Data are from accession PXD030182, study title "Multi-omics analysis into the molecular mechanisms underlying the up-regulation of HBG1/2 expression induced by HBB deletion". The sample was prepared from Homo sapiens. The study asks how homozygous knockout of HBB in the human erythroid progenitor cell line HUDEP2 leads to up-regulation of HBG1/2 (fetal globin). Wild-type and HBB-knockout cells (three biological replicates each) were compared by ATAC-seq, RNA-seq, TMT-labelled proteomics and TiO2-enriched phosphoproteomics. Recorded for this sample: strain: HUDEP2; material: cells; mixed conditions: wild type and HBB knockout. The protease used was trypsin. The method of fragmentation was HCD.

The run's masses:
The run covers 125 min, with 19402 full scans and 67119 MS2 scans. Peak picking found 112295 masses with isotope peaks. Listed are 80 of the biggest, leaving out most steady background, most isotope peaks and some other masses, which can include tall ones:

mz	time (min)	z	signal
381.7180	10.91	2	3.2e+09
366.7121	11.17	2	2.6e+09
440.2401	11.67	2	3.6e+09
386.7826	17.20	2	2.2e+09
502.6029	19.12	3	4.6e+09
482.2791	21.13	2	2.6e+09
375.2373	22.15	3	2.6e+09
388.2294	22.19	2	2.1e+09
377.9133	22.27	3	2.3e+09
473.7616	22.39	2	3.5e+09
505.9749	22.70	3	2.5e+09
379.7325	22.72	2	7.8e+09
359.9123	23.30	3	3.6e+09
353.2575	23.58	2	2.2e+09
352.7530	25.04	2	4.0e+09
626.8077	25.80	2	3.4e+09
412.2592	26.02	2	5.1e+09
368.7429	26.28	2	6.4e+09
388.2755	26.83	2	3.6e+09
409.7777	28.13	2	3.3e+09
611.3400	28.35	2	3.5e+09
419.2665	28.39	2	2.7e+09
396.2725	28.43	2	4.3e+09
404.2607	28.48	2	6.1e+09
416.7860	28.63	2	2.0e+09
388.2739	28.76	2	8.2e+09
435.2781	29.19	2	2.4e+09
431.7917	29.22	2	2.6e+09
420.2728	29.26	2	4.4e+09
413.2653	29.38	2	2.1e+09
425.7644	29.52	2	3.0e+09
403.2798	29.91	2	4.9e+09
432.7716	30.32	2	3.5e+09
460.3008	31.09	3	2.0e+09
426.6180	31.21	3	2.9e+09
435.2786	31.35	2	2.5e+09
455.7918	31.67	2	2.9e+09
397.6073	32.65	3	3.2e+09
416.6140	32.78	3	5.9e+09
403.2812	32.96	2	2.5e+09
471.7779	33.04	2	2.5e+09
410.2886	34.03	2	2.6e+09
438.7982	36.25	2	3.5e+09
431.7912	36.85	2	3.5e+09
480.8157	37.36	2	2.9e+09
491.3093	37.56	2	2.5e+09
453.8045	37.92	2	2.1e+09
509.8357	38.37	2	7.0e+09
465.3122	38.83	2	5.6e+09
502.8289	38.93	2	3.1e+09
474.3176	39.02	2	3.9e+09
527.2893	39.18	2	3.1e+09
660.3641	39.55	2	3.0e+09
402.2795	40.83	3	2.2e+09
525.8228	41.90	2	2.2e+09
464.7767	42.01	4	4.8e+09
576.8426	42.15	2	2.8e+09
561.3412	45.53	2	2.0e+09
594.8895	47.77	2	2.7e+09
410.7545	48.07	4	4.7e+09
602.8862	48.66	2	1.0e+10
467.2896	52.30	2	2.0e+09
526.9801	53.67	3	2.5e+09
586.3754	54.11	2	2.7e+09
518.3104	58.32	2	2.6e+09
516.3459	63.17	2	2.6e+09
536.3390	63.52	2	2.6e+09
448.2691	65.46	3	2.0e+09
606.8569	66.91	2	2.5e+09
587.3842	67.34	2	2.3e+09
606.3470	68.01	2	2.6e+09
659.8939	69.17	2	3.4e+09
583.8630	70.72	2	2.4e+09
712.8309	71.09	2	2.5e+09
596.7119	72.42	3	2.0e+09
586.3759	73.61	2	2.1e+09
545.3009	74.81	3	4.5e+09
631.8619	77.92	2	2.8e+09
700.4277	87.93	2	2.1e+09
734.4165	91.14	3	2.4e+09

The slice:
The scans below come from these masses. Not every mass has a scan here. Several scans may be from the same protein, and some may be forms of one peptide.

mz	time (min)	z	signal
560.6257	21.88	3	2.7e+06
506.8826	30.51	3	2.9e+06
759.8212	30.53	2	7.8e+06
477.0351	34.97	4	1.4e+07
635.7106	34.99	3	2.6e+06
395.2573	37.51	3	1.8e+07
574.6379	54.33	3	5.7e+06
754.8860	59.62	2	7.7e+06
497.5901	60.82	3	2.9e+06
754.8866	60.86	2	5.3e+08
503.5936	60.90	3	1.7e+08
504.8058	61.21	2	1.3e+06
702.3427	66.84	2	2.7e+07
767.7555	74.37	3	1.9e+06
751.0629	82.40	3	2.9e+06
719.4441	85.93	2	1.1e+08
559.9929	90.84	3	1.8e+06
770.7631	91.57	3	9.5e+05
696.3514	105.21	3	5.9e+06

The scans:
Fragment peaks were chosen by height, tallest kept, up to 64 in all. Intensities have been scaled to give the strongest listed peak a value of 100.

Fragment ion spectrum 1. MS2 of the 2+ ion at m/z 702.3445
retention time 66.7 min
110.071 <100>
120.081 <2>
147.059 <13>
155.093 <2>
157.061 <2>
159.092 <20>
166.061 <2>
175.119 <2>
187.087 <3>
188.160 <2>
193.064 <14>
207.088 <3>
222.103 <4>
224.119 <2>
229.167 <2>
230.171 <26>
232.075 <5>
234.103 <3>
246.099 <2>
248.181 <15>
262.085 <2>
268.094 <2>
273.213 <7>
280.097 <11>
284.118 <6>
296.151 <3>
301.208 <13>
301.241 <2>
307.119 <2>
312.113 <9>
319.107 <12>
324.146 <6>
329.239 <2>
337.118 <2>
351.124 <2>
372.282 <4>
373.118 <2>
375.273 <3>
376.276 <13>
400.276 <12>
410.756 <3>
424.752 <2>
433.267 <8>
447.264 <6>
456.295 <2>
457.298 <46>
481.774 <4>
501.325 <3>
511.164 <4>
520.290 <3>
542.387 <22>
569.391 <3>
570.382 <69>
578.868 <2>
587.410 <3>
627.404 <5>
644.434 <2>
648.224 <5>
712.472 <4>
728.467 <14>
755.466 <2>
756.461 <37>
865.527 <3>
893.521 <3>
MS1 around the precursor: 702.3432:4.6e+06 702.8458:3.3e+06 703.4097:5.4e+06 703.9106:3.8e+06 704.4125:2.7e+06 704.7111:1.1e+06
Fragment ions:
y1 +C[+71.0371] 193.064
y2 +S 280.097
y3 +G 337.118
y4 +C[+71.0371] 511.164
y5 +H 648.224
b1 +[+229.1629]-A 301.208
b2 +V 400.276
b3 +G 457.298
b4 +I 570.382
b5 +W 756.461
b6 +H 893.521
b6(2+) 447.264
y2-18 262.085
y3-18 319.107
a1 273.213
a2 372.282
a4 542.387
a5 728.467
a6 865.527
C[+71.0371]G internal 232.075
HC[+71.0371]-28 internal 284.118
WH-28 internal 296.151
HC[+71.0371] internal 312.113
WH internal 324.146
Imm-H 110.071
Imm-W 159.092
whole tag 230.171
Proposed peptide: [+229.1629]-AVGIWHC[+71.0371]GSC[+71.0371] - 90%
Protein: Large ribosomal subunit protein eL43 (RPL37A, P61513)

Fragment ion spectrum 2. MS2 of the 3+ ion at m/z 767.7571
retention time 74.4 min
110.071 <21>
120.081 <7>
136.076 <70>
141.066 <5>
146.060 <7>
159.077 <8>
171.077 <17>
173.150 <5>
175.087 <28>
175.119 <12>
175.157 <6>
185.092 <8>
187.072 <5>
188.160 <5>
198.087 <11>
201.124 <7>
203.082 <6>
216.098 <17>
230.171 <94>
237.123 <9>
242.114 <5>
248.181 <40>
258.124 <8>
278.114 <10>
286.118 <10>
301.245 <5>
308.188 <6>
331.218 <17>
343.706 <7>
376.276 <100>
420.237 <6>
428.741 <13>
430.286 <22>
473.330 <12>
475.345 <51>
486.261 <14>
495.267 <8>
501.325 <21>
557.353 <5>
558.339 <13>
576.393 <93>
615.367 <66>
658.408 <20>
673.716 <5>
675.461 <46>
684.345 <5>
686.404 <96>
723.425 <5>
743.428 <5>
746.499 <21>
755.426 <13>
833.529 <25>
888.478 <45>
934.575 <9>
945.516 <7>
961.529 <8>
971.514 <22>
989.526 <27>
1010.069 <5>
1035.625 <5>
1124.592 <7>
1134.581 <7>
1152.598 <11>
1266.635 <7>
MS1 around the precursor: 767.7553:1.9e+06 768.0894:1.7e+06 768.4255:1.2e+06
Fragment ions:
y1 +K[TMT6plex] 376.276
y2 +V 475.345
y3 +T 576.393
y4 +V 675.461
y5 +A 746.499
y6 +S 833.529
y7 +T 934.575
y8 +T 1035.625
b1 +[TMT6plex]-T 331.218
b2 +V 430.286
b3 +A 501.325
b5 +GG 615.367
b6 +A 686.404
b7 +W[Oxidation] 888.478
b8 +T 989.526
b9 +Y 1152.598
b10 +N 1266.635
b8-18 971.514
b9-18 1134.581
a3 473.330
a6 658.408
a8 961.529
a9 1124.592
SA-18 internal 141.066
SA internal 159.077
NT-18 internal 198.087
VT internal 201.124
NT internal 216.098
YN internal 278.114
Imm-Y 136.076
whole tag 230.171
Proposed peptide: [TMT6plex]-TVAGGAW[Oxidation]TYNTTSAVTVK[TMT6plex] - 90%
Protein: Large ribosomal subunit protein eL43 (RPL37A, P61513)

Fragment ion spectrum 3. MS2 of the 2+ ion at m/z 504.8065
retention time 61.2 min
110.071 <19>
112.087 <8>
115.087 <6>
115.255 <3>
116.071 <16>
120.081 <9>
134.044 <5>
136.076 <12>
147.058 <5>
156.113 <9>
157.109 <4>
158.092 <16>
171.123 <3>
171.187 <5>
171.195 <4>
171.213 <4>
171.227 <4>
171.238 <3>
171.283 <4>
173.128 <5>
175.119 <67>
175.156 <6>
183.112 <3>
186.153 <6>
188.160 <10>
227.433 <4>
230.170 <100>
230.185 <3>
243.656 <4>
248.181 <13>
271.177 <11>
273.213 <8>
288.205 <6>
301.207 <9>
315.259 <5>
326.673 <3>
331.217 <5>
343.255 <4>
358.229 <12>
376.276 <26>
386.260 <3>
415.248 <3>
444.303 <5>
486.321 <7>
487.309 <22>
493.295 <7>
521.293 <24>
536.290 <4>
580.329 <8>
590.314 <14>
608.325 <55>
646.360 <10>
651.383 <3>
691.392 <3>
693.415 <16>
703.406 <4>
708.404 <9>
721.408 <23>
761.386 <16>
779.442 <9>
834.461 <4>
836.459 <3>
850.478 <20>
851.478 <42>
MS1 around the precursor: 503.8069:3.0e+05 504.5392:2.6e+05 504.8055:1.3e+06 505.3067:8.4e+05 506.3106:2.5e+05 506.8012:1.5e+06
Fragment ions:
y1 +R 175.119
y2 +L 288.205
y5 +YSL 651.383
y6 +G 708.404
b1 +[TMT6plex]-A 301.207
b2 +G 358.229
b3 +Y 521.293
b4 +S 608.325
b5 +L 721.408
y1-18 157.109
y1-17 158.092
y2-17 271.177
b4-18 590.314
a1 273.213
a3 493.295
a4 580.329
a5 693.415
Imm-R-17 112.087
Imm-Y 136.076
whole tag 230.170
Proposed peptide: [TMT6plex]-AGYSLLR - 85%
Protein: TPR and ankyrin repeat-containing protein 1 (TRANK1, O15050)

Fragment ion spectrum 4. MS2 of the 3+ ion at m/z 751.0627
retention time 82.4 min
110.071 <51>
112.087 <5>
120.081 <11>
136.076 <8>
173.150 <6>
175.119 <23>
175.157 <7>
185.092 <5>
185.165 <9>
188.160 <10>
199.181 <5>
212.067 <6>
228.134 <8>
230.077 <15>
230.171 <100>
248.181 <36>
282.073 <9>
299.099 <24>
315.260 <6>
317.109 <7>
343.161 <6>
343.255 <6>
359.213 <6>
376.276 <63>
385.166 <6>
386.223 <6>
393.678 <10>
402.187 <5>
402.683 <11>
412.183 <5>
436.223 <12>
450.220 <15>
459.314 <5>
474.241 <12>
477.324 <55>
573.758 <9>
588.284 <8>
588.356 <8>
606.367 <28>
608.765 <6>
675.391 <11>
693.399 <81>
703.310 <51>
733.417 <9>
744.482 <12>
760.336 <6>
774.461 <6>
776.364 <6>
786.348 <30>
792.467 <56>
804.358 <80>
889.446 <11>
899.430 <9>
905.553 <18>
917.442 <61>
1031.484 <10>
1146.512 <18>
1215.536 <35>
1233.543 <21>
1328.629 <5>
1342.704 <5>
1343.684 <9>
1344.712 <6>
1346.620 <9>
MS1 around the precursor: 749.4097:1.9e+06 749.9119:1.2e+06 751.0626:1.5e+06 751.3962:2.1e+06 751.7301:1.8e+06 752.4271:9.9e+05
Fragment ions:
y1 +K[TMT6plex] 376.276
y2 +T 477.324
y3 +E 606.367
y4 +S 693.399
y5 +V 792.467
y6 +I 905.553
b1 +[TMT6plex]-E 359.213
b2 +D 474.241
b3 +N 588.284
b4 +D 703.310
b5 +T 804.358
b6 +I 917.442
b7 +N 1031.484
b8 +D 1146.512
b9 +S 1233.543
b10 +L 1346.620
y2-18 459.314
y3-18 588.356
y4-18 675.391
y5-18 774.461
b5-18 786.348
b6-18 899.430
b9-18 1215.536
b10-18 1328.629
a5 776.364
a6 889.446
IN internal 228.134
DN internal 230.077
NDS-18 internal 299.099
NDS internal 317.109
IND internal 343.161
whole tag 230.171
Proposed peptide: [TMT6plex]-EDNDTINDSLIVSETK[TMT6plex] - 99%
Protein: Telomere-associated protein RIF1 (RIF1, Q5UIP0)

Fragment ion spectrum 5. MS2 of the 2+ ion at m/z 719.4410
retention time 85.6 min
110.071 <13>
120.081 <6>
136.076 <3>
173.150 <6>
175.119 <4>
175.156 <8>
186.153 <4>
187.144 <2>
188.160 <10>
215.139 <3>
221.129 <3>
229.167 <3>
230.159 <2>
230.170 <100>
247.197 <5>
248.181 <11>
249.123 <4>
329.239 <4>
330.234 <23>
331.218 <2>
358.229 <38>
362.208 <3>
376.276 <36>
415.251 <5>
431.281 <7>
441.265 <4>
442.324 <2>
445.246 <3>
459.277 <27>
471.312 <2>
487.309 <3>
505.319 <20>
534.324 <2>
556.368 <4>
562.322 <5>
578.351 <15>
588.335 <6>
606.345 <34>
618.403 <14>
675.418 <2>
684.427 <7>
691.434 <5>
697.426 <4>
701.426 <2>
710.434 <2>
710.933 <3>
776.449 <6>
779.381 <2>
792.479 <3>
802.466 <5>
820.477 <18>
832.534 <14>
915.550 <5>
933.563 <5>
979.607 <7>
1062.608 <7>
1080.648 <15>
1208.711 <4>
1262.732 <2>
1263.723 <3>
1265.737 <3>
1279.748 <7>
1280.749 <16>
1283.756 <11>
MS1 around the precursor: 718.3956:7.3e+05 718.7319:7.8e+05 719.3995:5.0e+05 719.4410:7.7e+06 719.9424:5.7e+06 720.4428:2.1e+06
Fragment ions:
y1 +K[TMT6plex] 376.276
y2 +E 505.319
y3 +L 618.403
y5 +IT 832.534
y6 +F 979.607
y7 +T 1080.648
b1 +[TMT6plex]-Q 358.229
b2 +T 459.277
b3 +F 606.345
b5 +IT 820.477
b6 +L 933.563
b7 +E 1062.608
y2-18 487.309
b2-18 441.265
b3-18 588.335
b4-18 701.426
b5-18 802.466
b6-18 915.550
a1 330.234
a2 431.281
a3 578.351
a5 792.479
precursor-18(2+) 710.434
precursor-17(2+) 710.933
IT-28 internal 187.144
IT internal 215.139
TF-28 internal 221.129
TF internal 249.123
TFI internal 362.208
Imm-F 120.081
whole tag 230.170
Proposed peptide: [TMT6plex]-QTFITLEK[TMT6plex] - 99%
Protein: Telomere-associated protein RIF1 (RIF1, Q5UIP0)

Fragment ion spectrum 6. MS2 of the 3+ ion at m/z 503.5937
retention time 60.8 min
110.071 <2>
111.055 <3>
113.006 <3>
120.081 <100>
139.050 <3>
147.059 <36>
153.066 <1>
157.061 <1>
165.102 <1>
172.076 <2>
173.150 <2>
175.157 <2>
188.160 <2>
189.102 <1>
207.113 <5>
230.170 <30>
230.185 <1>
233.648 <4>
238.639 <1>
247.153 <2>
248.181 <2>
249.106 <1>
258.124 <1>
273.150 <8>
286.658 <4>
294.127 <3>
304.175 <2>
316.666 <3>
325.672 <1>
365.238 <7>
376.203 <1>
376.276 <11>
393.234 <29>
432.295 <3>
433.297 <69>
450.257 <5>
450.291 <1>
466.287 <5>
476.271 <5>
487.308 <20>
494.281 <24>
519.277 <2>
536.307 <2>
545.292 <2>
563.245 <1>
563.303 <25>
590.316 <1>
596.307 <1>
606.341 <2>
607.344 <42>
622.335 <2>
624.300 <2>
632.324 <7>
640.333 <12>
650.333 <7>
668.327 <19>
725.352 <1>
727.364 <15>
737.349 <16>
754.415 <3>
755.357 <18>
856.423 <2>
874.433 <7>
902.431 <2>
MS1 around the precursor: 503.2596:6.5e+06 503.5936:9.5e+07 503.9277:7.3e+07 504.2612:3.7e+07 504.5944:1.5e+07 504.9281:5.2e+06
Fragment ions:
y1 +K[+229.1629] 376.276
y2 +G 433.297
y3 +C[+71.0371] 607.344
y3(2+) 304.175
y4 +F 754.415
b1 +[+229.1629]-Y 393.234
b2 +T 494.281
b3 +C[+71.0371] 668.327
b4 +S 755.357
b5 +F 902.431
y3-17 590.316
b2-18 476.271
b4-18 737.349
a1 365.238
a2 466.287
a3 640.333
a4 727.364
a5 874.433
Imm-F 120.081
whole tag 230.170
Proposed peptide: [+229.1629]-YTC[+71.0371]SFC[+71.0371]GK[+229.1629] - 90%
Protein: Large ribosomal subunit protein eL43 (RPL37A, P61513) (or a close relative)

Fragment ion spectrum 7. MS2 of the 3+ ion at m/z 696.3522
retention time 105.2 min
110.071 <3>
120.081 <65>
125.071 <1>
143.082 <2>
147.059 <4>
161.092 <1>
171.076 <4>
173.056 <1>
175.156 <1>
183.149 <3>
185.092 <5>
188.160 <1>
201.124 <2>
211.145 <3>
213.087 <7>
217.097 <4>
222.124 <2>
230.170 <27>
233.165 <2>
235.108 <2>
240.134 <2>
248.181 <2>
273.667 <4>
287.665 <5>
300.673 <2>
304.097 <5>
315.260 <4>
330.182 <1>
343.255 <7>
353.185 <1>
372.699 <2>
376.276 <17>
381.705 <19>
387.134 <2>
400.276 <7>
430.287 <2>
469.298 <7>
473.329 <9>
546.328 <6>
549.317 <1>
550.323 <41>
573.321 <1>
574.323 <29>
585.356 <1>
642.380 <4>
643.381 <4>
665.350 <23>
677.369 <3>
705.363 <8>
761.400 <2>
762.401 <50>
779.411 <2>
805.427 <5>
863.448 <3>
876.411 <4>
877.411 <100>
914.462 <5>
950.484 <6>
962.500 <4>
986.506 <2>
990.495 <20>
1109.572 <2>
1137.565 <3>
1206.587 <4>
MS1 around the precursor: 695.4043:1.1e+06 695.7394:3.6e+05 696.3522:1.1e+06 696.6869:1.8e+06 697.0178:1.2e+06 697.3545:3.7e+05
Fragment ions:
y1 +K[+229.1629] 376.276
y2 +C[+71.0371] 550.323
y3 +D 665.350
y4 +P 762.401
y4(2+) 381.705
y5 +T 863.448
y6 +S 950.484
b1 +[+229.1629]-L 343.255
b2 +G 400.276
b3 +C[+71.0371] 574.323
b4 +M 705.363
b6 +GD 877.411
b7 +L 990.495
b8 +F 1137.565
y4-18(2+) 372.699
b9-18 1206.587
a1 315.260
a3 546.328
a4 677.369
a7 962.500
a8 1109.572
GD internal 173.056
PD-28 internal 185.092
PD internal 213.087
FS-18 internal 217.097
FS internal 235.108
MGD internal 304.097
PDC[+71.0371] internal 387.134
Imm-F 120.081
whole tag 230.170
Proposed peptide: [+229.1629]-LGC[+71.0371]MGDLFSTPDC[+71.0371]K[+229.1629] - 90%
Protein: Isoform 2 of Equilibrative nucleobase transporter 1 (SLC43A3, Q8NBI5-2)

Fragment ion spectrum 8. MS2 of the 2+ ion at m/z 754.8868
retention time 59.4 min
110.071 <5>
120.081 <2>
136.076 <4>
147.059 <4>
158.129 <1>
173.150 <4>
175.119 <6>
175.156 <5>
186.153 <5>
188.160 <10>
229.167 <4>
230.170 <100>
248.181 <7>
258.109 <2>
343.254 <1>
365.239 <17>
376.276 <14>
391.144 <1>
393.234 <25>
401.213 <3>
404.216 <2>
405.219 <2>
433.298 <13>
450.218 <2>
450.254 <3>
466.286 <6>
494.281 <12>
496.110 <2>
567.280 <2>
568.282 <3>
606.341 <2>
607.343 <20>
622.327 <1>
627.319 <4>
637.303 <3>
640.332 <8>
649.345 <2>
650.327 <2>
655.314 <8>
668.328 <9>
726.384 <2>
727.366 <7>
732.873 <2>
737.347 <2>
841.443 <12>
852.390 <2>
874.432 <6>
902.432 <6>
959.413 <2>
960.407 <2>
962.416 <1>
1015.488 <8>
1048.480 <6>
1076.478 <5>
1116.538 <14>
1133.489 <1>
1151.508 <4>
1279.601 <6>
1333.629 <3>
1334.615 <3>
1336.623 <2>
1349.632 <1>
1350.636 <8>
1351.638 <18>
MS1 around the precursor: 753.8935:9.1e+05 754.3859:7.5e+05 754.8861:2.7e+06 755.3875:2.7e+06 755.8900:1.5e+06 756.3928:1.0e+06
The same neutral mass as scan 6, at another charge. The peaks in common include that scan's b1, b2, b3, b5, y1, y2 and y3.
Fragment ions:
y1 +K[+229.1629] 376.276
y2 +G 433.298
y3 +C[+71.0371] 607.343
y5 +SF 841.443
y6 +C[+71.0371] 1015.488
y7 +T 1116.538
b1 +[+229.1629]-Y 393.234
b2 +T 494.281
b3 +C[+71.0371] 668.328
b5 +SF 902.432
b6 +C[+71.0371] 1076.478
b7 +G 1133.489
b4-18 737.347
a1 365.239
a2 466.286
a3 640.332
a5 874.432
a6 1048.480
Imm-F 120.081
Imm-Y 136.076
whole tag 230.170
Proposed peptide: [+229.1629]-YTC[+71.0371]SFC[+71.0371]GK[+229.1629] - 90%
Protein: Large ribosomal subunit protein eL43 (RPL37A, P61513) (or a close relative)

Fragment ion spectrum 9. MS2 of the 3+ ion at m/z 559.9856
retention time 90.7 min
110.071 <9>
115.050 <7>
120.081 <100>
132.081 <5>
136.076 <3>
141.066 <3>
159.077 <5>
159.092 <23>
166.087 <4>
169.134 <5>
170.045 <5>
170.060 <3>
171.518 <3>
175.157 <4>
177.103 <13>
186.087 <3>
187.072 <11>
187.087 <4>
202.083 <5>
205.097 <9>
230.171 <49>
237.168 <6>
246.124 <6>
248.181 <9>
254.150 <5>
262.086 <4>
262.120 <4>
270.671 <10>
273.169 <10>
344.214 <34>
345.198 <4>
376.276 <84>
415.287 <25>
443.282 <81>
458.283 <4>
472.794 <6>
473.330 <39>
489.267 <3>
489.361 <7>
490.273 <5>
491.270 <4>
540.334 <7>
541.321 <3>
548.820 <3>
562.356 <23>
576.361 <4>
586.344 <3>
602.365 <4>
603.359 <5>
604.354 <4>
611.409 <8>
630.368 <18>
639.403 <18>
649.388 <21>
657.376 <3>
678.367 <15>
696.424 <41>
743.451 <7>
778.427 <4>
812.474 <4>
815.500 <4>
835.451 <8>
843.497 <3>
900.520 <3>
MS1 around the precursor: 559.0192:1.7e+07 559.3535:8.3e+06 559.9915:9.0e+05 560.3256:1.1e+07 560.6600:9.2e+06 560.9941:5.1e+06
Fragment ions:
y1 +K[TMT6plex] 376.276
y2 +W 562.356
y3 +S 649.388
y4 +E 778.427
y5 +G 835.451
b1 +[TMT6plex]-N 344.214
b2 +V 443.282
b3 +P 540.334
b4 +V 639.403
b5 +G 696.424
b6 +F 843.497
b7 +G 900.520
y2-17(2+) 273.169
a2 415.287
a4 611.409
a6 815.500
GE-28 internal 159.077
GF-28 internal 177.103
GE internal 187.072
GF internal 205.097
PVG internal 254.150
GFG internal 262.120
Imm-F 120.081
Imm-W 159.092
whole tag 230.171
Proposed peptide: [TMT6plex]-NVPVGFGESWK[TMT6plex] - 99%
Protein: Uracil-DNA glycosylase (UNG, P13051)

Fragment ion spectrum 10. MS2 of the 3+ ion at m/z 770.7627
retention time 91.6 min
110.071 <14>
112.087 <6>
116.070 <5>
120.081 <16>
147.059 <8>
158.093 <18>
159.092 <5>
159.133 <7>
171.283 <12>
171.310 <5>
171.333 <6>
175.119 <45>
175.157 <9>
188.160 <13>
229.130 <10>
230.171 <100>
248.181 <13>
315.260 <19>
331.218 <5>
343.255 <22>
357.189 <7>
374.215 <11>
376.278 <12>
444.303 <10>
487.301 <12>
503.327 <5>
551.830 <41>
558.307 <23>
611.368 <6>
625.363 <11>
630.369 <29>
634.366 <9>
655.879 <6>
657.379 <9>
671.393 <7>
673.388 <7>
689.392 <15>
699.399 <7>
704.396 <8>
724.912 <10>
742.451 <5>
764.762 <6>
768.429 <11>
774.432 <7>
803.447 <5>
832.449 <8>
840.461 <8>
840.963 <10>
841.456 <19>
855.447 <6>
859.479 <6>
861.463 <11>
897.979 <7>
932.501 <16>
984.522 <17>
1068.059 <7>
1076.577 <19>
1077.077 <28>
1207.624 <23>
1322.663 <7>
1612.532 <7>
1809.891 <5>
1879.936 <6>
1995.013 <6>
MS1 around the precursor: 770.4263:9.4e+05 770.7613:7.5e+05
Fragment ions:
y1 +R 175.119
y4 +GAA 374.215
y5 +L 487.301
y7 +C[+71.0371]L 774.432
y8 +S 861.463
y9 +A 932.501
y11 +FQ 1207.624
y12 +D 1322.663
y13(2+) +K[+229.1629] 840.461
y14(2+) +D 897.979
b1 +[+229.1629]-L 343.255
b2 +T 444.303
b4 +AD 630.369
b6(2+) +K[+229.1629]D 551.830
b7(2+) +F 625.363
b8(2+) +Q 689.392
b9(2+) +A 724.912
b10(2+) +S 768.429
b11(2+) +C[+71.0371] 855.447
y1-17 158.093
y2-17 229.130
y4-17 357.189
a1 315.260
precursor-17(3+) 764.762
Imm-R-17 112.087
Imm-F 120.081
whole tag 230.171
y13(2+) iso1 840.963
Proposed peptide: [+229.1629]-LTADK[+229.1629]DFQASC[+71.0371]LLGAAR as its M+1 isotope - 90%
Protein: TPR and ankyrin repeat-containing protein 1 (TRANK1, O15050)

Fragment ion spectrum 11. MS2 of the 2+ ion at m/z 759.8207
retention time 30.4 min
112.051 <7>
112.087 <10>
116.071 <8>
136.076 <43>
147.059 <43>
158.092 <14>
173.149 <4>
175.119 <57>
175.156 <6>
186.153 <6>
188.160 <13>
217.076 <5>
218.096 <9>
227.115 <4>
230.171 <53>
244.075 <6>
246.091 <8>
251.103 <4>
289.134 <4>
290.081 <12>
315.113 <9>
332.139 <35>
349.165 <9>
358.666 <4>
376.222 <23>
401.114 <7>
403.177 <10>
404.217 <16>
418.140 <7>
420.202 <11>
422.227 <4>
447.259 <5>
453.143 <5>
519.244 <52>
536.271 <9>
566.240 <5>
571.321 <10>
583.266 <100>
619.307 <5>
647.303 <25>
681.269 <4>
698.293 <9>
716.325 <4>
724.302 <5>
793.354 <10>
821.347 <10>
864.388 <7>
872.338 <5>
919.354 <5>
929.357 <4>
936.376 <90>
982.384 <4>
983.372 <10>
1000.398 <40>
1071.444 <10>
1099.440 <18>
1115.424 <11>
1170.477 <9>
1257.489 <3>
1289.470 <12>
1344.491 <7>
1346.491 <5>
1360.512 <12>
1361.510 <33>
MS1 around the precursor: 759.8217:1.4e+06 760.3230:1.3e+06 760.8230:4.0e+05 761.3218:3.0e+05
Fragment ions:
y1 +R 175.119
y2 +C[+71.0371] 349.165
y3 +A 420.202
y4 +Y 583.266
y5 +D 698.293
y6 +C[+71.0371] 872.338
y7 +Q 1000.398
y8 +D 1115.424
b1 +[+229.1629]-C[+71.0371] 404.217
b2 +D 519.244
b3 +Q 647.303
b4 +C[+71.0371] 821.347
b5 +D 936.376
b6 +Y 1099.440
b7 +A 1170.477
y1-17 158.092
y2-17 332.139
y3-17 403.177
y4-17 566.240
y5-17 681.269
y7-18 982.384
y7-17 983.372
b5-17 919.354
a1 376.222
a3 619.307
a4 793.354
a6 1071.444
AC[+71.0371]-28 internal 218.096
AC[+71.0371] internal 246.091
C[+71.0371]D internal 290.081
DQC[+71.0371] internal 418.140
C[+71.0371]DY internal 453.143
Imm-R-17 112.087
Imm-Y 136.076
whole tag 230.171
Proposed peptide: [+229.1629]-C[+71.0371]DQC[+71.0371]DYAC[+71.0371]R - 90%
Protein: Transcriptional repressor CTCF (CTCF, P49711)

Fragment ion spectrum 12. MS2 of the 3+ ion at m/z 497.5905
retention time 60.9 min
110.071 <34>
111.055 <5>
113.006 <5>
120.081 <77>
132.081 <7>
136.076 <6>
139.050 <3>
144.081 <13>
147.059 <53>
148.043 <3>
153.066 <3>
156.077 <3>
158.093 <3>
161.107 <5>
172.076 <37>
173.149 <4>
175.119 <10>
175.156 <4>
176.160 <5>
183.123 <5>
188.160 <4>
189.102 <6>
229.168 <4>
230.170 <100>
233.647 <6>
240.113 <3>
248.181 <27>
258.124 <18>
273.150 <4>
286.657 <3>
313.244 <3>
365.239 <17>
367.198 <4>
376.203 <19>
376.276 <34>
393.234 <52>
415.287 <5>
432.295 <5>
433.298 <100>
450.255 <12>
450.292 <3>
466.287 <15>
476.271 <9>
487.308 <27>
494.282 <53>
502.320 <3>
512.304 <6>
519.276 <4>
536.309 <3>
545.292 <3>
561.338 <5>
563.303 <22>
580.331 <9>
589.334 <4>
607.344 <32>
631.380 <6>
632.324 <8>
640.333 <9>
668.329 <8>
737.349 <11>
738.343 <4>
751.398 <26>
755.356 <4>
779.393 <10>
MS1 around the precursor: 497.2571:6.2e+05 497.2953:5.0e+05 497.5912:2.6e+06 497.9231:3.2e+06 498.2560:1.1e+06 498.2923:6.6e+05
Fragment ions:
y1 +K[+229.1629] 376.276
y2 +G 433.298
y3 +C[+71.0371] 607.344
b1 +[+229.1629]-Y 393.234
b2 +T 494.282
b3 +C[+71.0371] 668.329
b4 +S[-18.0106] 737.349
y2-18 415.287
y3-18 589.334
b2-18 476.271
a1 365.239
a2 466.287
a3 640.333
Imm-F 120.081
Imm-Y 136.076
whole tag 230.170
Proposed peptide: [+229.1629]-YTC[+71.0371]S[-18.0106]FC[+71.0371]GK[+229.1629] - 35%
Protein: Large ribosomal subunit protein eL43 (RPL37A, P61513) (or a close relative), if the peptide is right

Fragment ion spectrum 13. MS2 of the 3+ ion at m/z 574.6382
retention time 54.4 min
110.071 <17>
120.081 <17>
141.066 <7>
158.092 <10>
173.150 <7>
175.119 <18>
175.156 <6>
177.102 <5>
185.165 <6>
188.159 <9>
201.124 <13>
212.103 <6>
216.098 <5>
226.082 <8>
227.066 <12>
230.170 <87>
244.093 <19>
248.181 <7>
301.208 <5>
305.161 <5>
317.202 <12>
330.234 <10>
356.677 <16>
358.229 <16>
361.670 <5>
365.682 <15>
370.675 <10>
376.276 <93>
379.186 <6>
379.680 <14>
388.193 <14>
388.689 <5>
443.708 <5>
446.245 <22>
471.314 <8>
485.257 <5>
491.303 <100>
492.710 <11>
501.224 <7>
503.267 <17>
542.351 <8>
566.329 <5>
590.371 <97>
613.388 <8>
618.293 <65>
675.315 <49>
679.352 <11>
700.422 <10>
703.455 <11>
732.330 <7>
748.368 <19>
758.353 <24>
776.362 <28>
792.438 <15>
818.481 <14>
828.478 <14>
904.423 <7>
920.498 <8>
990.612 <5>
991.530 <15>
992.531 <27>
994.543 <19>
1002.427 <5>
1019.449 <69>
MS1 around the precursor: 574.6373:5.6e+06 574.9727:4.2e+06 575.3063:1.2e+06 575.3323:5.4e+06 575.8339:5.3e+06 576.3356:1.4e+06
Fragment ions:
y1 +K[TMT6plex] 376.276
y2 +D 491.303
y3 +V 590.371
y4 +I 703.455
y5 +D 818.481
b1 +[TMT6plex]-S 317.202
b2 +E 446.245
b3 +G 503.267
b4 +D 618.293
b5 +G 675.315
b6 +T 776.362
b7 +Q 904.423
b8 +D 1019.449
b3-18 485.257
b6-18 758.353
b8-17 1002.427
a6 748.368
QD-28 internal 216.098
QD internal 244.093
whole tag 230.170
Proposed peptide: [TMT6plex]-SEGDGTQDIVDK[TMT6plex] - 99%
Protein: Telomere-associated protein RIF1 (RIF1, Q5UIP0)
Likely also present: [TMT6plex]-QLAASAGFR (2+, m/z 575.33): y1 175.119, b2 471.314, b3 542.351, b4 613.388, y7 679.352, b5 700.422, y8 792.438, b7 828.478

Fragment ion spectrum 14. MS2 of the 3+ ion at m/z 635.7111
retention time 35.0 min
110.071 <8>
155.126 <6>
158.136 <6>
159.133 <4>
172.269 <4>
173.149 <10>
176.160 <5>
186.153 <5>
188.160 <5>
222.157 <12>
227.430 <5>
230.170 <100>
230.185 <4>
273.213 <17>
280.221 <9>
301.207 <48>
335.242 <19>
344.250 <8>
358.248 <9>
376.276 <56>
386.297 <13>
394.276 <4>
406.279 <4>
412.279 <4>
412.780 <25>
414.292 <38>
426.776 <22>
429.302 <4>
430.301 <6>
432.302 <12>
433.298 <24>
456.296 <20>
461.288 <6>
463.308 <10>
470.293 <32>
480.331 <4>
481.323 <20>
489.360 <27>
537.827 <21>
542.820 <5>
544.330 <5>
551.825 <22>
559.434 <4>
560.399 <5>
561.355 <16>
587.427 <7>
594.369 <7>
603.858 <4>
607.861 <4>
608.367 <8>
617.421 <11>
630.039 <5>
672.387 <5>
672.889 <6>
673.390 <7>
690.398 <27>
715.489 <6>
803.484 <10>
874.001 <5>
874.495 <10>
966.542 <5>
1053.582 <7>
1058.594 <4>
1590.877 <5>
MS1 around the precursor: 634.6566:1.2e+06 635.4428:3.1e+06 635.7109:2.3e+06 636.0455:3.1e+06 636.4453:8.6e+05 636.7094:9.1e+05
Fragment ions:
y1 +K[TMT6plex] 376.276
y2 +G 433.298
y3 +Q 561.355
y4 +E 690.398
y5 +I 803.484
y6 +Y 966.542
y7 +S 1053.582
b1 +[TMT6plex]-K[TMT6plex] 587.427
b2 +Q 715.489
b2(2+) 358.248
b3(2+) +H 426.776
b4(2+) +S 470.293
b5(2+) +Y 551.825
b6(2+) +I 608.367
b7(2+) +E 672.889
y3-17 544.330
y4-18 672.387
b4-18(2+) 461.288
b5-18(2+) 542.820
a1 559.434
precursor-17(3+) 630.039
Imm-H 110.071
whole tag 230.170
b7(2+) iso1 673.390
Proposed peptide: [TMT6plex]-K[TMT6plex]QHSYIEQGK[TMT6plex] - 99%
Protein: Transcriptional repressor CTCF (CTCF, P49711)

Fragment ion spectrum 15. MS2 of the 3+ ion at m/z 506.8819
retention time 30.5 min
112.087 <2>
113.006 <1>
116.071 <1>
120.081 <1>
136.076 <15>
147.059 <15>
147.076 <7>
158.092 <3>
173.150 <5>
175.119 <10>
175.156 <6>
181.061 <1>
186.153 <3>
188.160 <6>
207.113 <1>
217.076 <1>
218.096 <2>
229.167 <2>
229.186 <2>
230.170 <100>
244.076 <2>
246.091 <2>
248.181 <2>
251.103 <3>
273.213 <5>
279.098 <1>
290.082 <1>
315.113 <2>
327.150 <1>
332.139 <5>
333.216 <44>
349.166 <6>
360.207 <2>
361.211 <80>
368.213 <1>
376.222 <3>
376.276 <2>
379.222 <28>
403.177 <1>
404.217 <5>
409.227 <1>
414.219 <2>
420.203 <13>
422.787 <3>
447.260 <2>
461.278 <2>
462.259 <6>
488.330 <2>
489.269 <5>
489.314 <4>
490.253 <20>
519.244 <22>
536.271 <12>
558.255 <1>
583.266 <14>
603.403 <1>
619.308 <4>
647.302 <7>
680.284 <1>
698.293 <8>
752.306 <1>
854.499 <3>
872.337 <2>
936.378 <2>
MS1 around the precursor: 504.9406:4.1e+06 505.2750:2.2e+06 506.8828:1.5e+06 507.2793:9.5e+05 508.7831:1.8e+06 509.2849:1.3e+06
The same neutral mass as scan 11, in a different charge state and at about the same time. Shared peaks include that scan's b3, b5, y1, y2, y3, y4, y5 and y6.
Fragment ions:
y1 +R 175.119
y2 +C[+71.0371] 349.166
y3 +A 420.203
y4 +Y 583.266
y5 +D 698.293
y6 +C[+71.0371] 872.337
b1 +[+229.1629]-C[+71.0371] 404.217
b2 +D 519.244
b3 +Q 647.302
b5 +C[+71.0371]D 936.378
y1-17 158.092
y2-17 332.139
y3-17 403.177
y5-18 680.284
a1 376.222
a3 619.308
Imm-R-17 112.087
Imm-Y 136.076
whole tag 230.170
Proposed peptide: [+229.1629]-C[+71.0371]DQC[+71.0371]DYAC[+71.0371]R - 90%
Protein: Transcriptional repressor CTCF (CTCF, P49711)

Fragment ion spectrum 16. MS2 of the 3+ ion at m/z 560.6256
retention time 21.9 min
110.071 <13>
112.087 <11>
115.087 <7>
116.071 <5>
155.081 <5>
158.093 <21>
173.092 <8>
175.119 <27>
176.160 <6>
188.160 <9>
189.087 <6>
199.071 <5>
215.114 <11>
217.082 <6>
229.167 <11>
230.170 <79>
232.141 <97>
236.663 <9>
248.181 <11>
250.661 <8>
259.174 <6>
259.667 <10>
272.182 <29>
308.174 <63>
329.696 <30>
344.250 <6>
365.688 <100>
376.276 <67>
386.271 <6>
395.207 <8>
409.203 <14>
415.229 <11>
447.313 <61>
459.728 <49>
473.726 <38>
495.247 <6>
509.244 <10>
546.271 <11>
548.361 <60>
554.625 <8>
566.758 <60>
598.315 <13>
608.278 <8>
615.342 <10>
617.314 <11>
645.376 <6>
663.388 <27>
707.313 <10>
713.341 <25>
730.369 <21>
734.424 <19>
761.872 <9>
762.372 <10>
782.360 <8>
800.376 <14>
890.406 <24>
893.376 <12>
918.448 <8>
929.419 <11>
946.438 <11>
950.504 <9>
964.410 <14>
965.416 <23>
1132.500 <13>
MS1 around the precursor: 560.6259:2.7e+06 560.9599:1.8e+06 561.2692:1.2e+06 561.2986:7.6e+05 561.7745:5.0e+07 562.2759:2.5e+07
Fragment ions:
y1 +K[TMT6plex] 376.276
y2 +A 447.313
y3 +T 548.361
y4 +D 663.388
y5 +A 734.424
y7 +SE 950.504
b1 +[TMT6plex]-R 386.271
b2(2+) +N 250.661
b3 +D 615.342
b3(2+) 308.174
b4 +D 730.369
b4(2+) 365.688
b5(2+) +S 409.203
b6 +E 946.438
b6(2+) 473.726
b7(2+) +A 509.244
b8 +D 1132.500
b8(2+) 566.758
y4-18 645.376
b3-17 598.315
b4-17 713.341
b5-17 800.376
b6-17 929.419
b9-18(2+) 608.278
a6 918.448
precursor-18(3+) 554.625
TA-18 internal 155.081
TA internal 173.092
SE-28 internal 189.087
SE-18 internal 199.071
SE internal 217.082
Imm-R-17 112.087
whole tag 230.170
Proposed peptide: [TMT6plex]-RNDDSEADTAK[TMT6plex] - 99%
Protein: Telomere-associated protein RIF1 (RIF1, Q5UIP0)

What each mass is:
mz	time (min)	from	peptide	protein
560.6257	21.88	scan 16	[TMT6plex]-RNDDSEADTAK[TMT6plex]	RIF1
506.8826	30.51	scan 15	[+229.1629]-C[+71.0371]DQC[+71.0371]DYAC[+71.0371]R	CTCF
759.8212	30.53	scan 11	[+229.1629]-C[+71.0371]DQC[+71.0371]DYAC[+71.0371]R	CTCF
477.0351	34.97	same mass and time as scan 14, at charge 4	[TMT6plex]-K[TMT6plex]QHSYIEQGK[TMT6plex]	CTCF
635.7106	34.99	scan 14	[TMT6plex]-K[TMT6plex]QHSYIEQGK[TMT6plex]	CTCF
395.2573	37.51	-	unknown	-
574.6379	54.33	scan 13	[TMT6plex]-SEGDGTQDIVDK[TMT6plex]	RIF1
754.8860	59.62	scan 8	[+229.1629]-YTC[+71.0371]SFC[+71.0371]GK[+229.1629]	RPL37A (or a close relative)
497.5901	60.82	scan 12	[+229.1629]-YTC[+71.0371]S[-18.0106]FC[+71.0371]GK[+229.1629] (only a guess)	RPL37A (or a close relative), if the peptide is right
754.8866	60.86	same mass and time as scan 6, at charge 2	[+229.1629]-YTC[+71.0371]SFC[+71.0371]GK[+229.1629]	RPL37A (or a close relative)
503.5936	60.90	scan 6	[+229.1629]-YTC[+71.0371]SFC[+71.0371]GK[+229.1629]	RPL37A (or a close relative)
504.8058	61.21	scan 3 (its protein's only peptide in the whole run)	[TMT6plex]-AGYSLLR	TRANK1 (rests on one peptide)
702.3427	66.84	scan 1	[+229.1629]-AVGIWHC[+71.0371]GSC[+71.0371]	RPL37A
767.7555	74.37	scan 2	[TMT6plex]-TVAGGAW[Oxidation]TYNTTSAVTVK[TMT6plex]	RPL37A
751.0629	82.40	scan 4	[TMT6plex]-EDNDTINDSLIVSETK[TMT6plex]	RIF1
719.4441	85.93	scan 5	[TMT6plex]-QTFITLEK[TMT6plex]	RIF1
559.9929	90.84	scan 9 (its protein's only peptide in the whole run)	[TMT6plex]-NVPVGFGESWK[TMT6plex]	UNG (rests on one peptide)
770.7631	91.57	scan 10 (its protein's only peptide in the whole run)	[+229.1629]-LTADK[+229.1629]DFQASC[+71.0371]LLGAAR as its M+1 isotope	TRANK1 (rests on one peptide)
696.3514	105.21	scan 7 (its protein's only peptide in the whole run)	[+229.1629]-LGC[+71.0371]MGDLFSTPDC[+71.0371]K[+229.1629]	SLC43A3 (rests on one peptide)

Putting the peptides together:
- Scans 1, 2, 6 and 8: 3 peptides of Large ribosomal subunit protein eL43 (RPL37A, P61513). These scans cover residues 37-44, 51-60 and 63-80 of its 92 residues. 1 of the peptides could also come from a close relative. Scan 12 may belong here too.
- Scans 3 and 10: 2 peptides of TPR and ankyrin repeat-containing protein 1 (TRANK1, O15050). These scans cover residues 55-61 and 1937-1953 of its 2925 residues.
- Scans 4, 5, 13 and 16: 4 peptides of Telomere-associated protein RIF1 (RIF1, Q5UIP0). These scans cover residues 1219-1226, 1513-1524, 1802-1817 and 1948-1958 of its 2472 residues.
- Scans 11, 14 and 15: 2 peptides of Transcriptional repressor CTCF (CTCF, P49711). These scans cover residues 458-467 and 497-505 of its 727 residues.